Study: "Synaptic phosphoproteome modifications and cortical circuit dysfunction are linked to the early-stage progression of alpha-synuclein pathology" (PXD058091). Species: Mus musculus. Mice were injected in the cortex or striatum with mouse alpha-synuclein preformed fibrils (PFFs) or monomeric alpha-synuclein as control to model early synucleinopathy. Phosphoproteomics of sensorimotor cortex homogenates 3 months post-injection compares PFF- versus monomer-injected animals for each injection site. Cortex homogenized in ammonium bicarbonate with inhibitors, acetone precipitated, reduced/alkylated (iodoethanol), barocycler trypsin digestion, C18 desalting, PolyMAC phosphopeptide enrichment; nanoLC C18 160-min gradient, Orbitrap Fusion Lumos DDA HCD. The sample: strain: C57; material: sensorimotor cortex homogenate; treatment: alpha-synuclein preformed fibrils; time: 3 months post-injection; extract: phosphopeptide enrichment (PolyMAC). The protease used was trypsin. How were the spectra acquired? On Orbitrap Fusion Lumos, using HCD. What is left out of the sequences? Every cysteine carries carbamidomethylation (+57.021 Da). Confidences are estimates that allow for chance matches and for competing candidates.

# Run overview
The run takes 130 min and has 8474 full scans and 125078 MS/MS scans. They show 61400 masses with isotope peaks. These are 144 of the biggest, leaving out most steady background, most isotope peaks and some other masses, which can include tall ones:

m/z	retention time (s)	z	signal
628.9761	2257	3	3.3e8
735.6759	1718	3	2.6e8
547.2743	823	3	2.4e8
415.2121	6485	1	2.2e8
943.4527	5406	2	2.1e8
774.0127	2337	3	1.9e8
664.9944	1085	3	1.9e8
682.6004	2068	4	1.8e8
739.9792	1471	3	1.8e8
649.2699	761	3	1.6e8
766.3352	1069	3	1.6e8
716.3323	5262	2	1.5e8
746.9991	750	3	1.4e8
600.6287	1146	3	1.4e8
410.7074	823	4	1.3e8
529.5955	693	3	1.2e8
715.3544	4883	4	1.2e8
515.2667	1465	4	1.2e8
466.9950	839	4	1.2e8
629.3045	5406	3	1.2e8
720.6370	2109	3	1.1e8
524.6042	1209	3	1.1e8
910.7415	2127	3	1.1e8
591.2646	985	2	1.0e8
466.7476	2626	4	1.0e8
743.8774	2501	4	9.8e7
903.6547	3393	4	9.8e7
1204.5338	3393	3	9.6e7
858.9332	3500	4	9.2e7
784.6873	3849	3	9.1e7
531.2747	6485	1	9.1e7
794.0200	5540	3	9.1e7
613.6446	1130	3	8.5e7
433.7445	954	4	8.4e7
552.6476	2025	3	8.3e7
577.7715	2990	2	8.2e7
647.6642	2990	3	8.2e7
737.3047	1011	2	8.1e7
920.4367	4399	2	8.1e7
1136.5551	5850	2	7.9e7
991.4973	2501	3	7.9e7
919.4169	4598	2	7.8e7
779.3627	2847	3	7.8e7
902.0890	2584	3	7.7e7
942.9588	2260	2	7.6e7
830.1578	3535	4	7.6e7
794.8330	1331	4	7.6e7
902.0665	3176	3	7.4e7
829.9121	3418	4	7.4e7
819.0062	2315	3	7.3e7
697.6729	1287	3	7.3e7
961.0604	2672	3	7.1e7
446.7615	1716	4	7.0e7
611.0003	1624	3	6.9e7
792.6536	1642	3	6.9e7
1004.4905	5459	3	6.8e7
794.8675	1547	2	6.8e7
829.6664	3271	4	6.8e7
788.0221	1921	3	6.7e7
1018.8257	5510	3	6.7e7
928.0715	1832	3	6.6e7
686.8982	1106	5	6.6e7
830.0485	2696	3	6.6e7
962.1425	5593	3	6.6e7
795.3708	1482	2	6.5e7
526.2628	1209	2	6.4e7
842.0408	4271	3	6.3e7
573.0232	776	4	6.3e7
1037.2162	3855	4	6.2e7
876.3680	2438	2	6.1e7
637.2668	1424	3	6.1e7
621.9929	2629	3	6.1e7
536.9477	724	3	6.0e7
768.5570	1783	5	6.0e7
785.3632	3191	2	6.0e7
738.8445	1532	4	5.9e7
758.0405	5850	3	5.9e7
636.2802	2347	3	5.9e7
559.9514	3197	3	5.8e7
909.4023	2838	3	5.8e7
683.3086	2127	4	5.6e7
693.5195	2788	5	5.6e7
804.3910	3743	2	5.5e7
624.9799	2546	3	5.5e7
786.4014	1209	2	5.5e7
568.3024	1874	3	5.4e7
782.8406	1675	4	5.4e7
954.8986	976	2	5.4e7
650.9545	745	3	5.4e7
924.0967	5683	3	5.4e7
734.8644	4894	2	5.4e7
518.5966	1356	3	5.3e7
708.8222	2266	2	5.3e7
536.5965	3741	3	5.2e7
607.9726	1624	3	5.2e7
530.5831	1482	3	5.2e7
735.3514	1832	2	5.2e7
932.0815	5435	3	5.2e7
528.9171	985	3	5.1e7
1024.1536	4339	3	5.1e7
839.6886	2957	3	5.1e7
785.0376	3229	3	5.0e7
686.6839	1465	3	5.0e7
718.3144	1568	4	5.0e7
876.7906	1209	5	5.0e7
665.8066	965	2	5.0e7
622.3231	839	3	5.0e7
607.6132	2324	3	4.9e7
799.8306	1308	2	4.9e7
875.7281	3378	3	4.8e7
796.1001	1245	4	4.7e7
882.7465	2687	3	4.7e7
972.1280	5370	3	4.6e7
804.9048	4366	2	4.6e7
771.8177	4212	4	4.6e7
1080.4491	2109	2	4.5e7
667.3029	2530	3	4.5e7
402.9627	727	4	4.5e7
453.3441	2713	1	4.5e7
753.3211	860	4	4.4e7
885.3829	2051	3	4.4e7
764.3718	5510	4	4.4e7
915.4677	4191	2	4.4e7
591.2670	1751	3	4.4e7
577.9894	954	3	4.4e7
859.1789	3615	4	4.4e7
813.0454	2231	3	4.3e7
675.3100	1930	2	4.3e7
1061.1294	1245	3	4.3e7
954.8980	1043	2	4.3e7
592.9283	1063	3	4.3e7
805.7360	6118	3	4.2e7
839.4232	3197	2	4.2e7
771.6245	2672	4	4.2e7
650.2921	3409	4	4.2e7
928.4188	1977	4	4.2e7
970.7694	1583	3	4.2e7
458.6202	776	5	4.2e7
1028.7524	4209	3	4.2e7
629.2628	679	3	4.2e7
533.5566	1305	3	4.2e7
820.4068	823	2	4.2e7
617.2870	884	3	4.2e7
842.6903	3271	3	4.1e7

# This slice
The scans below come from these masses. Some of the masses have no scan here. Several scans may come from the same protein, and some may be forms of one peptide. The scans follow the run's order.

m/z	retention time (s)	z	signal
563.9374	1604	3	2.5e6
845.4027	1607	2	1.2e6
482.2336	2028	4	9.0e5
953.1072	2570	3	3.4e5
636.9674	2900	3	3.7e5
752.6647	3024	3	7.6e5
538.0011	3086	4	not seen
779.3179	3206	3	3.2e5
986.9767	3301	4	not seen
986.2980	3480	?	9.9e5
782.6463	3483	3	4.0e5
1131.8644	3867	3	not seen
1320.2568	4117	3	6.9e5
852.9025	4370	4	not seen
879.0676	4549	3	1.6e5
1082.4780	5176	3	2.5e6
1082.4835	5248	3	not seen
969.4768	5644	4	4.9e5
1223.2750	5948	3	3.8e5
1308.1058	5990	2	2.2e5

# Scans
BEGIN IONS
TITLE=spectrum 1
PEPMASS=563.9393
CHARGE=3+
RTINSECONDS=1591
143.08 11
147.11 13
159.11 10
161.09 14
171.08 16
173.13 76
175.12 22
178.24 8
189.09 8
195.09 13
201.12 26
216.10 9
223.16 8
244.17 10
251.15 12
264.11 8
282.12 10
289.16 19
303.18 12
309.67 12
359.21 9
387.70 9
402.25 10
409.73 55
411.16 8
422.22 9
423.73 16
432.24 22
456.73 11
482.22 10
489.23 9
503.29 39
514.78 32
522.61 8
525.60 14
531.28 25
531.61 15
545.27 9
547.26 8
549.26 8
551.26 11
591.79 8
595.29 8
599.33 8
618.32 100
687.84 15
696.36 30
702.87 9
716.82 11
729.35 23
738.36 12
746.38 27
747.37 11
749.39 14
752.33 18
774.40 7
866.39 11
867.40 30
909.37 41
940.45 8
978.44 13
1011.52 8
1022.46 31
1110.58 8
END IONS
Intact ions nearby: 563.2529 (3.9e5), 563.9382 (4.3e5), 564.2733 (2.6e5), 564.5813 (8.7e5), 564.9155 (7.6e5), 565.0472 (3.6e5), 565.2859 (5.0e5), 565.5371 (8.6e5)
Call: TVGHSVVS(ph)PQDTVQR
Confidence: secure, 98%
Labelled peaks: 173.13: a2; 175.12: y1; 195.09: internal GH; 201.12: b2; 264.11: internal GHS-H2O; 282.12: internal GHS; 303.18: y2; 402.25: y3; 422.22: y7++; 423.73: b9-H3PO4++; 456.73: y8-H3PO4++; 503.29: y4; 531.28: prec-H3PO4+++; 545.27: b11-H3PO4++; 618.32: y5; 696.36: y13-H3PO4++; 729.35: y6-NH3; 746.38: y6; 749.39: b8-H3PO4; 1011.52: y9-H3PO4; 1110.58: y10-H3PO4

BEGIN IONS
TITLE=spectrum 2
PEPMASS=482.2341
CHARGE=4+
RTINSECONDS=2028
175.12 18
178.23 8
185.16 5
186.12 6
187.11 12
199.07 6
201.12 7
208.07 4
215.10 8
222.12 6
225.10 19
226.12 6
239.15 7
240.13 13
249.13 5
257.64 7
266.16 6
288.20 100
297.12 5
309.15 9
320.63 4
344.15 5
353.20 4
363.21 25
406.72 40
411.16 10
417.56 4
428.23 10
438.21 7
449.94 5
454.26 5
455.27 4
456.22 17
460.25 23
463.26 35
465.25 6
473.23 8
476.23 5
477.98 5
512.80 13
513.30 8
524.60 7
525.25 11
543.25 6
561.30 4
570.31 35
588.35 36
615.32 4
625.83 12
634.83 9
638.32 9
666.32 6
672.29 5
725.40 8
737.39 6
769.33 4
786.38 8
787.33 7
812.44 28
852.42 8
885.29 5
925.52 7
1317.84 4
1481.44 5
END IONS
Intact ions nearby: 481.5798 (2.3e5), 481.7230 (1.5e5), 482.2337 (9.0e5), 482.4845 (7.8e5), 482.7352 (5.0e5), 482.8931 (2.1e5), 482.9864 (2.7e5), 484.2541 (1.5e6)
Call: QKS(ph)FSEDVISHKGDLR
Confidence: uncertain, 55%
Could also be: QKSFS(ph)EDVISHKGDLR - uncertain, 40%
These differ only in where the modification sits.
Labelled peaks, assuming the first: 175.12: y1; 186.12: internal KG; 187.11: internal DV-CO; 201.12: internal IS; 215.10: internal DV; 225.10: internal SH; 239.15: b2-H2O; 240.13: b2-NH3; 266.16: internal HK; 288.20: y2; 320.63: b5-H2O++; 344.15: internal EDV; 353.20: internal SHK; 363.21: y6++; 406.72: y7++; 438.21: internal HKGD; 454.26: y8-H2O++; 460.25: y4; 463.26: y8++; 477.98: prec-NH3++++; 512.80: y9++; 570.31: y10++; 588.35: y5; 625.83: y11-H2O++; 634.83: y11++; 725.40: y6; 812.44: y7; 885.29: b7-NH3; 925.52: y8

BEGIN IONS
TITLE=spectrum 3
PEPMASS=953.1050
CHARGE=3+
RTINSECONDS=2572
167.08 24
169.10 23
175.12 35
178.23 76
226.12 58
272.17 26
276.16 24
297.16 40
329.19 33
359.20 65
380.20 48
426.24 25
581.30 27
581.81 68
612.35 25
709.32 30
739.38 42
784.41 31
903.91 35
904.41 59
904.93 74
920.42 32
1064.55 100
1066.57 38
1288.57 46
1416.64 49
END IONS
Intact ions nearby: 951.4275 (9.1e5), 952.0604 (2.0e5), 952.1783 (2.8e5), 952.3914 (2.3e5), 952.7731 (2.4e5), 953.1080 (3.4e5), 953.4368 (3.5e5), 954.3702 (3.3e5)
Call: ELHYGREESGEQLS(ph)PPVEAGQGPPGR at M+1
Confidence: favoured, 80%
Could also be: ELHYGREES(ph)GEQLSPPVEAGQGPPGR at M+1 - outside chance, 10%
These differ only in where the modification sits.
Labelled peaks, assuming the first: 175.12: y1; 329.19: y3; 380.20: b3; 426.24: y4; 581.30: y12++; 581.81: y12++ isotope; 739.38: y8; 1064.55: y11

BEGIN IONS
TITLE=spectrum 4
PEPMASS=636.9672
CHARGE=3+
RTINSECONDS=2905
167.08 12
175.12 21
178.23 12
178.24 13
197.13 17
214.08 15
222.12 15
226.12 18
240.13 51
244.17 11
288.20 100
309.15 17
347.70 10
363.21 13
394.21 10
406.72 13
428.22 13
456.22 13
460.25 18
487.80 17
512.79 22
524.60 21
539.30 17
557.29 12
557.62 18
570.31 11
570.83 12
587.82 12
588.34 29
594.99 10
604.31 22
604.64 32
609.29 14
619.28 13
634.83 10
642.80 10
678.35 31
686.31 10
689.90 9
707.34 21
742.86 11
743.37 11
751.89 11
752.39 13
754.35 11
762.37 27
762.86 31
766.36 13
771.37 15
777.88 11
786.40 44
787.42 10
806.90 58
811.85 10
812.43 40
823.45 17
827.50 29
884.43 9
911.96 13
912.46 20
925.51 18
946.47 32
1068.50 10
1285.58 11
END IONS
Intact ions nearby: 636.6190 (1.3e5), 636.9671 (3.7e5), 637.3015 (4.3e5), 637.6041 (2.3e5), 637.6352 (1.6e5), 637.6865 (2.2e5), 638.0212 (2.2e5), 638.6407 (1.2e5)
Call: (pyro)-QKS(ph)FSEDVISHKGDLR
Confidence: secure, 99%
Labelled peaks: 175.12: y1; 222.12: b2-H2O; 240.13: b2; 288.20: y2; 309.15: b3-H3PO4; 363.21: y6++; 406.72: y7++; 456.22: b4-H3PO4; 460.25: y4; 512.79: y9++; 570.31: y10++; 588.34: y5; 604.31: prec-H3PO4+++; 604.64: prec-H3PO4+++ isotope; 634.83: y11++; 678.35: y12++; 743.37: y13-NH3++; 751.89: y13++; 752.39: y13++ isotope; 762.37: b14-H3PO4++; 762.86: b14-H3PO4++ isotope; 786.40: y14-H3PO4++; 812.43: y7; 925.51: y8

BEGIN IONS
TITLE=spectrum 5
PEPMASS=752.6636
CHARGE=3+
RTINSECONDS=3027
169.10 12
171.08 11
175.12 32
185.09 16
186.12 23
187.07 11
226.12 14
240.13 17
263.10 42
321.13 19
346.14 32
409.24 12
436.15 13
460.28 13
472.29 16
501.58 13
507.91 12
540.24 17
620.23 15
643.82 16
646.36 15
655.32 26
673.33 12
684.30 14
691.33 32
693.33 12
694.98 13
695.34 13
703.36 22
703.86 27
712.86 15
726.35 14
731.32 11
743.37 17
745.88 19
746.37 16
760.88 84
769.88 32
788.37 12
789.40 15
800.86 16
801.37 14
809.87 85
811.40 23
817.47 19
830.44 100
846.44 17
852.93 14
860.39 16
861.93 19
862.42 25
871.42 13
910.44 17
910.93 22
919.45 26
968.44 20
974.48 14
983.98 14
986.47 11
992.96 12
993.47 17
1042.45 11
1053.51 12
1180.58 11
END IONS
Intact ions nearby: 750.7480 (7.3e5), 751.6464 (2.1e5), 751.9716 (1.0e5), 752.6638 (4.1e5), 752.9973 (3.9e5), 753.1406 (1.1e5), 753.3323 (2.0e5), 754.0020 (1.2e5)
Call: (ac)-MFDTTPHSGRSS(ph)PSSSPSLR
Confidence: favoured, 80%
Could also be: (ac)-MFDTTPHSGRS(ph)SPSSSPSLR - outside chance, 15%; (ac)-MFDTTPHS(ph)GRSSPSSSPSLR - outside chance, 5%
These differ only in where the modification sits.
Labelled peaks, assuming the first: 175.12: y1; 185.09: internal PS; 263.10: internal FD; 321.13: b2; 436.15: b3; 472.29: y4; 620.23: b5-H2O; 643.82: y13-H3PO4++; 646.36: y6; 684.30: y13-NH3++; 694.98: y19+++; 760.88: y15-H3PO4++; 800.86: y15-H2O++; 809.87: y15++; 811.40: y16-H3PO4++; 830.44: y8; 860.39: y16++; 861.93: y17-H3PO4++; 862.42: y17-H3PO4++ isotope; 910.93: y17++; 919.45: y18-H3PO4++; 968.44: y18++; 986.47: y10-H3PO4; 992.96: y19-H3PO4++

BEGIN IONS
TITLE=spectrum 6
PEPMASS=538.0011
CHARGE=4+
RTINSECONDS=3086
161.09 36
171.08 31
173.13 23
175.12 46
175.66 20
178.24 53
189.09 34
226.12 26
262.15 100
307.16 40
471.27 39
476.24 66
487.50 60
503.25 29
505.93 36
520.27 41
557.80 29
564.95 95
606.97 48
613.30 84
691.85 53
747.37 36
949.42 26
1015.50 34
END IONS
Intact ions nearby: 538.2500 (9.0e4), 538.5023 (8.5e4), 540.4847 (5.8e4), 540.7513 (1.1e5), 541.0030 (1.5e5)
Call: STST(ph)PNVHMVSTTLHVDSR
Confidence: favoured, 65%
Could also be: STS(ph)TPNVHMVSTTLHVDSR - outside chance, 25%; S(ph)TSTPNVHMVSTTLHVDSR - outside chance, 5%
These differ only in where the modification sits.
Labelled peaks, assuming the first: 161.09: a2; 171.08: b2-H2O; 175.12: y1; 189.09: b2; 262.15: y2; 307.16: y5++; 476.24: y4; 557.80: y10++; 564.95: y15+++; 613.30: y5; 691.85: y12++; 1015.50: y9

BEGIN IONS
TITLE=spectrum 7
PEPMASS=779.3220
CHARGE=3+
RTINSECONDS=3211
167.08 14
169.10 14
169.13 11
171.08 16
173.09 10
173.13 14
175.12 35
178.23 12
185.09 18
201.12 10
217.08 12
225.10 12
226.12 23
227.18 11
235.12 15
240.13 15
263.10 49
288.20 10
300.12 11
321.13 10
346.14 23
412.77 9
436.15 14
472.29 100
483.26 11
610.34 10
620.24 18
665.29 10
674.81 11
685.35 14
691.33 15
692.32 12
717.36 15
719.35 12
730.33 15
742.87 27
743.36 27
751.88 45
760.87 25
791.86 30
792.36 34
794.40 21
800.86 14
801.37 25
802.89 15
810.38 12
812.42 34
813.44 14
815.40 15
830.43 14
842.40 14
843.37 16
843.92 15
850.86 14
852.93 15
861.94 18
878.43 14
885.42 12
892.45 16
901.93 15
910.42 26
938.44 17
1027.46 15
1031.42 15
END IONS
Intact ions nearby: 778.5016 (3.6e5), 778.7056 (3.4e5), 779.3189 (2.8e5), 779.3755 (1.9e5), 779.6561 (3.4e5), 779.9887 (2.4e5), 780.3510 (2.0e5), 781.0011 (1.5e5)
Call: (ac)-MFDTTPHSGRS(ph)S(ph)PSSSPSLR
Confidence: outside chance, 20%
Could also be: (ac)-MFDTTPHSGRSS(ph)PSSS(ph)PSLR - outside chance, 15%; (ac)-MFDTTPHS(ph)GRSS(ph)PSSSPSLR - outside chance, 10%; (ac)-MFDTT(ph)PHSGRSS(ph)PSSSPSLR - outside chance, 5%
These differ only in where the modification sits.
Labelled peaks, assuming the first: 175.12: y1; 288.20: y2; 321.13: b2; 436.15: b3; 472.29: y4; 620.24: b5-H2O; 800.86: y15-H3PO4++; 801.37: y15-H3PO4++ isotope; 812.42: y8-H2O; 830.43: y8; 901.93: y17-H3PO4++

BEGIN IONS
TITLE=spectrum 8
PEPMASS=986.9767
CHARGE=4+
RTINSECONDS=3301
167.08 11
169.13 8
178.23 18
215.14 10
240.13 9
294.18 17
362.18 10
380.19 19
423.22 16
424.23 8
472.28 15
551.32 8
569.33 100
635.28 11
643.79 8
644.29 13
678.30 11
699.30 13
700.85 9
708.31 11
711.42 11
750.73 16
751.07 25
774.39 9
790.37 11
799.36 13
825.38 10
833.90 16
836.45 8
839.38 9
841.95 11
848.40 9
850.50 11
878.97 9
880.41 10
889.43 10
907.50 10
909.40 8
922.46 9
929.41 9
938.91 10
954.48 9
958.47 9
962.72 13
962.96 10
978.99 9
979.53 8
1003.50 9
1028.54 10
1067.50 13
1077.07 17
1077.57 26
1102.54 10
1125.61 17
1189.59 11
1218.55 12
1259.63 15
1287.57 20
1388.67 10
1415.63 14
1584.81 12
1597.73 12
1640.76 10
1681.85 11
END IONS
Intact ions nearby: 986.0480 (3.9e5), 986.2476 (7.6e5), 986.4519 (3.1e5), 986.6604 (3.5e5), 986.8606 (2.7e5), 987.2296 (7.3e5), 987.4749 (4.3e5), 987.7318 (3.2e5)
Call: ELHYGREESGEQLS(ph)PPVEAGQGPPGRQEPLAPPVEK
Confidence: probable, 90%
Labelled peaks: 215.14: a2; 294.18: internal PPV; 362.18: b3-H2O; 380.19: b3; 423.22: internal PPVE; 472.28: y4; 551.32: y5-H2O; 569.33: y5; 635.28: b11-H2O++; 644.29: b11++; 699.30: b12-H2O++; 708.31: b12++; 750.73: y22+++; 751.07: y22+++ isotope; 799.36: b14-H3PO4++; 841.95: y16-NH3++; 850.50: y8; 878.97: y17++; 978.99: y19++; 1028.54: y20++; 1077.07: y21++; 1077.57: y21++ isotope; 1125.61: y22++; 1287.57: b11; 1415.63: b12; 1597.73: b14-H3PO4

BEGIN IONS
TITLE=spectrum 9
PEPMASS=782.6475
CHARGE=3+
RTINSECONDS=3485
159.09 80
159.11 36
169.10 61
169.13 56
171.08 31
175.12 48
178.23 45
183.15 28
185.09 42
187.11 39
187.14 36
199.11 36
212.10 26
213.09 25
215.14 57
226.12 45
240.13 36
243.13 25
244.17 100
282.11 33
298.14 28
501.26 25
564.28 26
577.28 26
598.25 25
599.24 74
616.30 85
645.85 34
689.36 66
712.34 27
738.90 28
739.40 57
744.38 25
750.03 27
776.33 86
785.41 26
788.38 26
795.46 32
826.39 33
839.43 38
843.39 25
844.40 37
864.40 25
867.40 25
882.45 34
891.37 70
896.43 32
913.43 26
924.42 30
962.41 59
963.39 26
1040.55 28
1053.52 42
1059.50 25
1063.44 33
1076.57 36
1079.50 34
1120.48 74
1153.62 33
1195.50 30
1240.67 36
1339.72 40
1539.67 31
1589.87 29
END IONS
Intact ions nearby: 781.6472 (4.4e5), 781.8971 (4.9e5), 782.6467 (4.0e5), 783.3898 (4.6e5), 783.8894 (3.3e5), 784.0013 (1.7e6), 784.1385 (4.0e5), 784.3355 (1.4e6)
Call: LESEEDS(ph)IGWGTADCGPEASR
Confidence: uncertain, 50%
Could also be: LES(ph)EEDSIGWGTADCGPEASR - uncertain, 40%
These differ only in where the modification sits.
Labelled peaks, assuming the first: 159.09: imm. W; 175.12: y1; 215.14: a2; 243.13: b2; 298.14: internal PEA; 616.30: y6; 776.33: y7; 891.37: y8; 962.41: y9; 1063.44: y10; 1120.48: y11

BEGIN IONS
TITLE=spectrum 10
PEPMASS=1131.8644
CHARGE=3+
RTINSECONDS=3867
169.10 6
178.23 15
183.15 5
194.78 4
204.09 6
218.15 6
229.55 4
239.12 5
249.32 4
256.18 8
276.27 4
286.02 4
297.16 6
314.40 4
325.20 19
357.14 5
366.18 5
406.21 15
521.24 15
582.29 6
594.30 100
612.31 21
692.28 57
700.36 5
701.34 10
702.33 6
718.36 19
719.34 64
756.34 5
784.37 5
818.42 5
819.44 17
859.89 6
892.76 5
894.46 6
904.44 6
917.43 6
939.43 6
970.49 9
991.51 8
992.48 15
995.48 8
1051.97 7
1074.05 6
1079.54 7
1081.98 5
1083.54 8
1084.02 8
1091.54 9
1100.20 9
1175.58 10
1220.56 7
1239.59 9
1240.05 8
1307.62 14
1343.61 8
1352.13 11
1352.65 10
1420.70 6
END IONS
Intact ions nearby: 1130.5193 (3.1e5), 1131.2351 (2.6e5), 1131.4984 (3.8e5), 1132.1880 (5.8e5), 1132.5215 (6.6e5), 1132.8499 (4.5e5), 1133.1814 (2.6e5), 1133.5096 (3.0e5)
Call: RVS(ph)GPDPKPGSNCSPAQSALSEVSSVPTN(deam)GMAK
Confidence: probable, 90%
Labelled peaks: 169.10: internal PA; 218.15: y2; 256.18: b2; 297.16: internal PAQ; 325.20: b3-H3PO4; 406.21: y4; 521.24: y5; 594.30: b6-H3PO4; 692.28: b6; 701.34: y7-H2O; 702.33: y14-NH3++; 719.34: y7; 818.42: y8; 819.44: b8-H3PO4; 917.43: b8; 992.48: y10; 1091.54: y11; 1239.59: b25-H3PO4++; 1307.62: y13; 1420.70: y14

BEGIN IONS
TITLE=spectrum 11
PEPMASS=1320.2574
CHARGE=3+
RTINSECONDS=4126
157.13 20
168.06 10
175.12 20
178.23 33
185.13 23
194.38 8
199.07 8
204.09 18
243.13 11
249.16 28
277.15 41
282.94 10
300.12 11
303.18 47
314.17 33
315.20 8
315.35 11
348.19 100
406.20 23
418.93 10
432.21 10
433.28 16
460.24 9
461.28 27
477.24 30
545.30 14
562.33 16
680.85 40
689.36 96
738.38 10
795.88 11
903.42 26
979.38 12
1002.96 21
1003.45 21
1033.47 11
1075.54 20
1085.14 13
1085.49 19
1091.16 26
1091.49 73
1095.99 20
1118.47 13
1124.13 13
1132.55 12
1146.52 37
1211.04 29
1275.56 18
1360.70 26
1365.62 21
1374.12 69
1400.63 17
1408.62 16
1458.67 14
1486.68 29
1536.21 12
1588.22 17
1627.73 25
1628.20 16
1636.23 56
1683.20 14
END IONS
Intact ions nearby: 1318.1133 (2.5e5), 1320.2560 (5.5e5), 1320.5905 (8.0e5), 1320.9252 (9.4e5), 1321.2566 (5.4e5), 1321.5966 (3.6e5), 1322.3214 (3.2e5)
Call: ALYLEPSDGVS(ph)PTQETGEAQSQDDERSALDVASEQR
Confidence: probable, 95%
Labelled peaks: 157.13: a2; 175.12: y1; 185.13: b2; 243.13: internal LE; 249.16: internal LY-CO; 277.15: internal LY; 300.12: internal PSD; 303.18: y2; 348.19: b3; 406.20: internal YLE; 433.28: a4; 461.28: b4; 680.85: y12++; 689.36: y6; 903.42: y16++; 1002.96: y18++; 1075.54: y10; 1095.99: y20++; 1146.52: y21++; 1211.04: y22++; 1360.70: y12; 1365.62: y25-NH3++; 1374.12: y25++; 1408.62: y26-H3PO4++; 1458.67: y13-NH3; 1486.68: y28-H3PO4++

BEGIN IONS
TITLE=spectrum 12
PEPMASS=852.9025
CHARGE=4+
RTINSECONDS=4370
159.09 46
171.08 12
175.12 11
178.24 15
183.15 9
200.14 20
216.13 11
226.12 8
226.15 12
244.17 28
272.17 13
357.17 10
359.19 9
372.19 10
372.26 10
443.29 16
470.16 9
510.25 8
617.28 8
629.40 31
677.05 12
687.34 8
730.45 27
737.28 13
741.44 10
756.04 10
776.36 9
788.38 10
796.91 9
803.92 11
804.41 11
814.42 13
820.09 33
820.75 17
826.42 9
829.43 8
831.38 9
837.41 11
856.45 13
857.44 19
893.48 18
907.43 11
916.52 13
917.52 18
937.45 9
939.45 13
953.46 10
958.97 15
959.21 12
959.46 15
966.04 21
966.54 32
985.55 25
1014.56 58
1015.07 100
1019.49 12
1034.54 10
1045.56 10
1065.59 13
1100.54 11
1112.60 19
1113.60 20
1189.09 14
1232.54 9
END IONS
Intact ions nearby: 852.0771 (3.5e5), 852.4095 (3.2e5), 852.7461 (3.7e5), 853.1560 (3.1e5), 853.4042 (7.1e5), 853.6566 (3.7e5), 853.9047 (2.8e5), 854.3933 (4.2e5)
Call: SKSS(ph)PTS(ph)PTSCTPPPRPPVLEEWTSVAKPK
Confidence: uncertain, 50%
Could also be: SKS(ph)SPTS(ph)PTSCTPPPRPPVLEEWTSVAKPK - outside chance, 15%; SKSS(ph)PT(ph)SPTSCTPPPRPPVLEEWTSVAKPK - outside chance, 10%
These differ only in where the modification sits.
Labelled peaks, assuming the first: 159.09: imm. W; 216.13: b2; 226.15: y2-H2O; 244.17: y2; 359.19: internal TSVA; 372.19: b4-H3PO4; 372.26: y3; 443.29: y4; 470.16: b4; 629.40: y6; 730.45: y7; 737.28: b7-H3PO4; 916.52: y8; 917.52: y16++; 966.04: y17++; 966.54: y17++ isotope; 1014.56: y18++; 1015.07: y18++ isotope; 1045.56: y9

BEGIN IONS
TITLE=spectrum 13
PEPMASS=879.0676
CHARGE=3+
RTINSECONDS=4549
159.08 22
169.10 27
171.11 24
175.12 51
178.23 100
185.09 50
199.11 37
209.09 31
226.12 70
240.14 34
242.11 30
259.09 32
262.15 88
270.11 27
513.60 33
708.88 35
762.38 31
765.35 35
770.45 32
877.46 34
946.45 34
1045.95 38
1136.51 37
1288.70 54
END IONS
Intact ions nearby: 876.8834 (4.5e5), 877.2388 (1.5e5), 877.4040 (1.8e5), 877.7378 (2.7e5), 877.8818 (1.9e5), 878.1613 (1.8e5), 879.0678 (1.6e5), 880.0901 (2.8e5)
Call: none found

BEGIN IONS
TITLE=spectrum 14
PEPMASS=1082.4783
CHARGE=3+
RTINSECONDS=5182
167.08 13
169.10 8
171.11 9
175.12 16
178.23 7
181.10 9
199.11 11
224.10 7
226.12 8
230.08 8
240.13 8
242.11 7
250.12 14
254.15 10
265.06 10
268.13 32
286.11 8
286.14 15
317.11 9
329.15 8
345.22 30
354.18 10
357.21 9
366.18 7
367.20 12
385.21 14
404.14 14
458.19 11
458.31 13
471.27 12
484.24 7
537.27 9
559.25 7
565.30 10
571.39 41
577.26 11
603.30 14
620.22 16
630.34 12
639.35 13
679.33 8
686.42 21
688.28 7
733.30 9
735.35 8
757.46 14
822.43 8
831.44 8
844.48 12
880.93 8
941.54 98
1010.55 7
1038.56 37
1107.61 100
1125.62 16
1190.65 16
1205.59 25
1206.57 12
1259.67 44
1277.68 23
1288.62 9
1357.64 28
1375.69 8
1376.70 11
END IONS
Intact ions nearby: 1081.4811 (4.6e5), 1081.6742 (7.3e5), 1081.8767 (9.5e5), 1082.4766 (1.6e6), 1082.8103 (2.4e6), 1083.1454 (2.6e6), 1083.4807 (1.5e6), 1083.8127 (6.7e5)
Call: DTSSNDIN(deam)GGVEPTPSTVS(ph)TPS(ph)PSADLLGLR
Confidence: uncertain, 55%
Could also be: DTSSNDINGGVEPTPSTVST(ph)PS(ph)PSADLLGLR at M+1 - outside chance, 15%; DTSSNDINGGVEPT(ph)PSTVSTPS(ph)PSADLLGLR at M+1 - outside chance, 10%; DTSSNDINGGVEPTPSTVS(ph)TPS(ph)PSADLLGLR at M+1 - outside chance, 5%
Labelled peaks, assuming the first: 171.11: internal LG; 175.12: y1; 181.10: internal PT-H2O; 199.11: internal PT; 230.08: internal ND; 265.06: internal PS(ph); 286.11: b3-H2O; 286.14: internal IN(deam)G; 317.11: internal SND; 329.15: internal N(deam)GGV; 345.22: y3; 385.21: internal PSTV; 404.14: internal SSND; 458.19: internal NDIN(deam); 458.31: y4; 471.27: y9++; 484.24: internal PTPST; 571.39: y5; 603.30: y11++; 620.22: b6; 686.42: y6; 733.30: b7; 757.46: y7; 844.48: y8; 941.54: y9; 1010.55: y10-H3PO4; 1107.61: y11-H3PO4; 1205.59: y11; 1288.62: y12-H2O

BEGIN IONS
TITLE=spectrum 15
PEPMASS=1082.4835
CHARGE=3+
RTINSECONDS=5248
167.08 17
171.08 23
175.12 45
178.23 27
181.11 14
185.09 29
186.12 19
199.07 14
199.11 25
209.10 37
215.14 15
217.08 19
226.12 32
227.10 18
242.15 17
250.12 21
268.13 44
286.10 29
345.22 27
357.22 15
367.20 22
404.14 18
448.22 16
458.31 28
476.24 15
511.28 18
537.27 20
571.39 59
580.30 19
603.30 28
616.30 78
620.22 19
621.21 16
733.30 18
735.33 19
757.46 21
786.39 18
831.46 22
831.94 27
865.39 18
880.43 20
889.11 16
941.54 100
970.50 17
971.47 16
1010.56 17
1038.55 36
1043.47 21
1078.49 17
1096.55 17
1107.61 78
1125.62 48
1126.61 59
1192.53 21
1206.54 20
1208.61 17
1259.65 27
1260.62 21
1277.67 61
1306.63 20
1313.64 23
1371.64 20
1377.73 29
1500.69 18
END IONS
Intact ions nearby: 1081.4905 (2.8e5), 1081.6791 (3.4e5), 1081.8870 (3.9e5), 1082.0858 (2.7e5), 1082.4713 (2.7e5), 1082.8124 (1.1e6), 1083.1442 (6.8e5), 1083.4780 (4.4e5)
Call: DTSSNDINGGVEPTPSTVS(ph)TPS(ph)PSADLLGLR at M+1
Confidence: outside chance, 35%
Could also be: DTSSNDINGGVEPTPST(ph)VSTPS(ph)PSADLLGLR at M+1 - outside chance, 25%; DTSSNDINGGVEPTPS(ph)TVSTPS(ph)PSADLLGLR at M+1 - outside chance, 10%; DTSSNDINGGVEPT(ph)PSTVSTPS(ph)PSADLLGLR at M+1 - outside chance, 5%
These differ only in where the modification sits.
Labelled peaks, assuming the first: 175.12: y1; 199.07: b2-H2O; 217.08: b2; 286.10: b3-H2O; 345.22: y3; 404.14: internal SSND; 458.31: y4; 571.39: y5; 603.30: y11++; 620.22: b6; 733.30: b7; 757.46: y7; 880.43: y17-H3PO4++; 941.54: y9; 1010.56: y10-H3PO4; 1107.61: y11-H3PO4; 1306.63: y12

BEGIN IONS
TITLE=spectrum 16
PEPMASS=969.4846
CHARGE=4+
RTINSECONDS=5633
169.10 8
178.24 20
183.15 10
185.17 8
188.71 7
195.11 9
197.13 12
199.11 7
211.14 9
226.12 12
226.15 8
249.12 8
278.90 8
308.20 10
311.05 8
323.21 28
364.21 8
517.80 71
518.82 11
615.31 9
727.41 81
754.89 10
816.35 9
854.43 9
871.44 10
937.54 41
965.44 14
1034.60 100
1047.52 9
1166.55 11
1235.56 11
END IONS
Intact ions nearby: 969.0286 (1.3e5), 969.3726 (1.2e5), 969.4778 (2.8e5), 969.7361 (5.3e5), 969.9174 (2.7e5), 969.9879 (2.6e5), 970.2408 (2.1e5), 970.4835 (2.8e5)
Call: FTSSQTQS(ph)PTPPKPPSPSFELGLSNFPPLPGAAGNLK at M+1
Confidence: outside chance, 15%
Could also be: FTSSQTQSPTPPKPPS(ph)PSFELGLSNFPPLPGAAGNLK at M+1 - outside chance, 15%; FTSSQTQSPT(ph)PPKPPSPSFELGLSNFPPLPGAAGNLK at M+1 - outside chance, 10%
These differ only in where the modification sits.
Labelled peaks, assuming the first: 183.15: internal PL-CO; 199.11: internal PT; 211.14: internal PL; 226.12: internal PGA; 226.15: internal PK; 249.12: b2; 308.20: internal PPL; 323.21: internal PPK; 364.21: y8++; 517.80: y11++; 727.41: y8; 937.54: y10; 1034.60: y11

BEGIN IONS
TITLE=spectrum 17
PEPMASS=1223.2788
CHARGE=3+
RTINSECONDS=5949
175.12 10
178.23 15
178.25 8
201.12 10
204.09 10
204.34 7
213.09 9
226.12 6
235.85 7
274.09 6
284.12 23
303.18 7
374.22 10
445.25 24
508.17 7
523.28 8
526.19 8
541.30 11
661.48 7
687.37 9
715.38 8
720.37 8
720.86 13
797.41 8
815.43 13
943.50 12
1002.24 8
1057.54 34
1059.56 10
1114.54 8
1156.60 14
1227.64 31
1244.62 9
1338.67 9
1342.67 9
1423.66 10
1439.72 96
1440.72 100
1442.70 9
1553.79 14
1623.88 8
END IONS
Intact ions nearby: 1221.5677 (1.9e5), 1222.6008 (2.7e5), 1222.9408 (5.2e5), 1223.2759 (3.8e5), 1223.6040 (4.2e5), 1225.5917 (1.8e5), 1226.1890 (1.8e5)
Call: SLS(ph)GTLTELDDKLSSGLTSGALPDAVNQQLEAAQR at M+2
Confidence: favoured, 70%
Could also be: SLSGT(ph)LTELDDKLSSGLTSGALPDAVNQQLEAAQR at M+2 - outside chance, 10%; S(ph)LSGTLTELDDKLSSGLTSGALPDAVNQQLEAAQR at M+2 - outside chance, 5%
These differ only in where the modification sits.
Labelled peaks, assuming the first: 175.12: y1; 201.12: b2; 213.09: internal PD; 284.12: internal PDA; 303.18: y2; 374.22: y3; 445.25: y4; 508.17: b5-H2O; 526.19: b5; 541.30: b6-H3PO4; 687.37: y6; 720.37: y13++; 815.43: y7; 943.50: y8; 1057.54: y9; 1114.54: b11-H3PO4; 1156.60: y10; 1227.64: y11; 1342.67: y12; 1439.72: y13; 1440.72: y13 isotope

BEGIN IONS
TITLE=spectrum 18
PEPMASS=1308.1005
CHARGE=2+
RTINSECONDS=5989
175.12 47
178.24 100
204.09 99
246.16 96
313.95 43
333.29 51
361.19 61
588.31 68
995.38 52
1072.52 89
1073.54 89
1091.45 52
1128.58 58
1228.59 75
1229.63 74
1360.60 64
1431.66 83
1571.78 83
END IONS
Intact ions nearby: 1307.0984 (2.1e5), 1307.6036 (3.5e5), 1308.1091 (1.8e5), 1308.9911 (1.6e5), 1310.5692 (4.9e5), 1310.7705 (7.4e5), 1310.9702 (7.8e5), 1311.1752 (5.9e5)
Call: IYDDDFFQNLDGVAN(deam)ALDNIDAR
Confidence: favoured, 70%
Could also be: IYDDDFFQNLDGVANALDN(deam)IDAR - outside chance, 5%
These differ only in where the modification sits.
Labelled peaks, assuming the first: 175.12: y1; 246.16: y2; 361.19: y3; 588.31: y5; 1073.54: y10; 1229.63: y12; 1571.78: y15

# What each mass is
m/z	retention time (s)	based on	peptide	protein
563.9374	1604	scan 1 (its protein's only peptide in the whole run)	TVGHSVVS(ph)PQDTVQR	Pmm1 (rests on one peptide)
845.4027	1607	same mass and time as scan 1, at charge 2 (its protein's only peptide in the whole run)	TVGHSVVS(ph)PQDTVQR	Pmm1 (rests on one peptide)
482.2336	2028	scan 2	QKS(ph)FSEDVISHKGDLR (site uncertain)	Dst
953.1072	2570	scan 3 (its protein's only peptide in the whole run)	ELHYGREESGEQLS(ph)PPVEAGQGPPGR at M+1 (site uncertain)	Zbtb16 (rests on one peptide)
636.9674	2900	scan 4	(pyro)-QKS(ph)FSEDVISHKGDLR	Dst
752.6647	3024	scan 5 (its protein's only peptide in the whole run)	(ac)-MFDTTPHSGRSS(ph)PSSSPSLR (site uncertain)	Gramd1a (rests on one peptide)
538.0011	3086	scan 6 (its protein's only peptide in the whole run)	STST(ph)PNVHMVSTTLHVDSR (site uncertain)	Raf1 (rests on one peptide)
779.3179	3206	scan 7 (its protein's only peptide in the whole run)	(ac)-MFDTTPHSGRS(ph)S(ph)PSSSPSLR (only a guess)	Gramd1a, if the peptide is right (rests on one peptide)
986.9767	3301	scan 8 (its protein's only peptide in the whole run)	ELHYGREESGEQLS(ph)PPVEAGQGPPGRQEPLAPPVEK	Zbtb16 (rests on one peptide)
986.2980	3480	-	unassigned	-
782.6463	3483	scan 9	LESEEDS(ph)IGWGTADCGPEASR (site uncertain)	Map3k4
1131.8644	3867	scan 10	RVS(ph)GPDPKPGSNCSPAQSALSEVSSVPTN(deam)GMAK	Uba1
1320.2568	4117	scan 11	ALYLEPSDGVS(ph)PTQETGEAQSQDDERSALDVASEQR	Sbf1
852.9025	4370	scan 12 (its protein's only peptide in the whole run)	SKSS(ph)PTS(ph)PTSCTPPPRPPVLEEWTSVAKPK (only a guess)	Rasgrp2, if the peptide is right (rests on one peptide)
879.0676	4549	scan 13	unassigned	-
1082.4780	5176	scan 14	DTSSNDIN(deam)GGVEPTPSTVS(ph)TPS(ph)PSADLLGLR (uncertain)	Ap2a1, if the peptide is right
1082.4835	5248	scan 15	DTSSNDINGGVEPTPSTVS(ph)TPS(ph)PSADLLGLR at M+1 (only a guess)	Ap2a1, if the peptide is right
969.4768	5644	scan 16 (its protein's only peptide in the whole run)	FTSSQTQS(ph)PTPPKPPSPSFELGLSNFPPLPGAAGNLK at M+1 (only a guess)	Larp4b, if the peptide is right (rests on one peptide)
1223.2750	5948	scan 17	SLS(ph)GTLTELDDKLSSGLTSGALPDAVNQQLEAAQR at M+2 (site uncertain)	Dst
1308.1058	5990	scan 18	IYDDDFFQNLDGVAN(deam)ALDNIDAR (uncertain)	Uba1, if the peptide is right

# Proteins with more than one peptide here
- Scans 2, 4 and 17: 2 peptides of Dystonin (Dst, Q91ZU6). These scans cover residues 3892-3907 and 4678-4712 of its 7393 residues.
- Scans 3 and 8: 2 peptides of Zinc finger and BTB domain containing 16 (Zbtb16, Q3UQ17). These scans cover residues 294-329 of its 673 residues.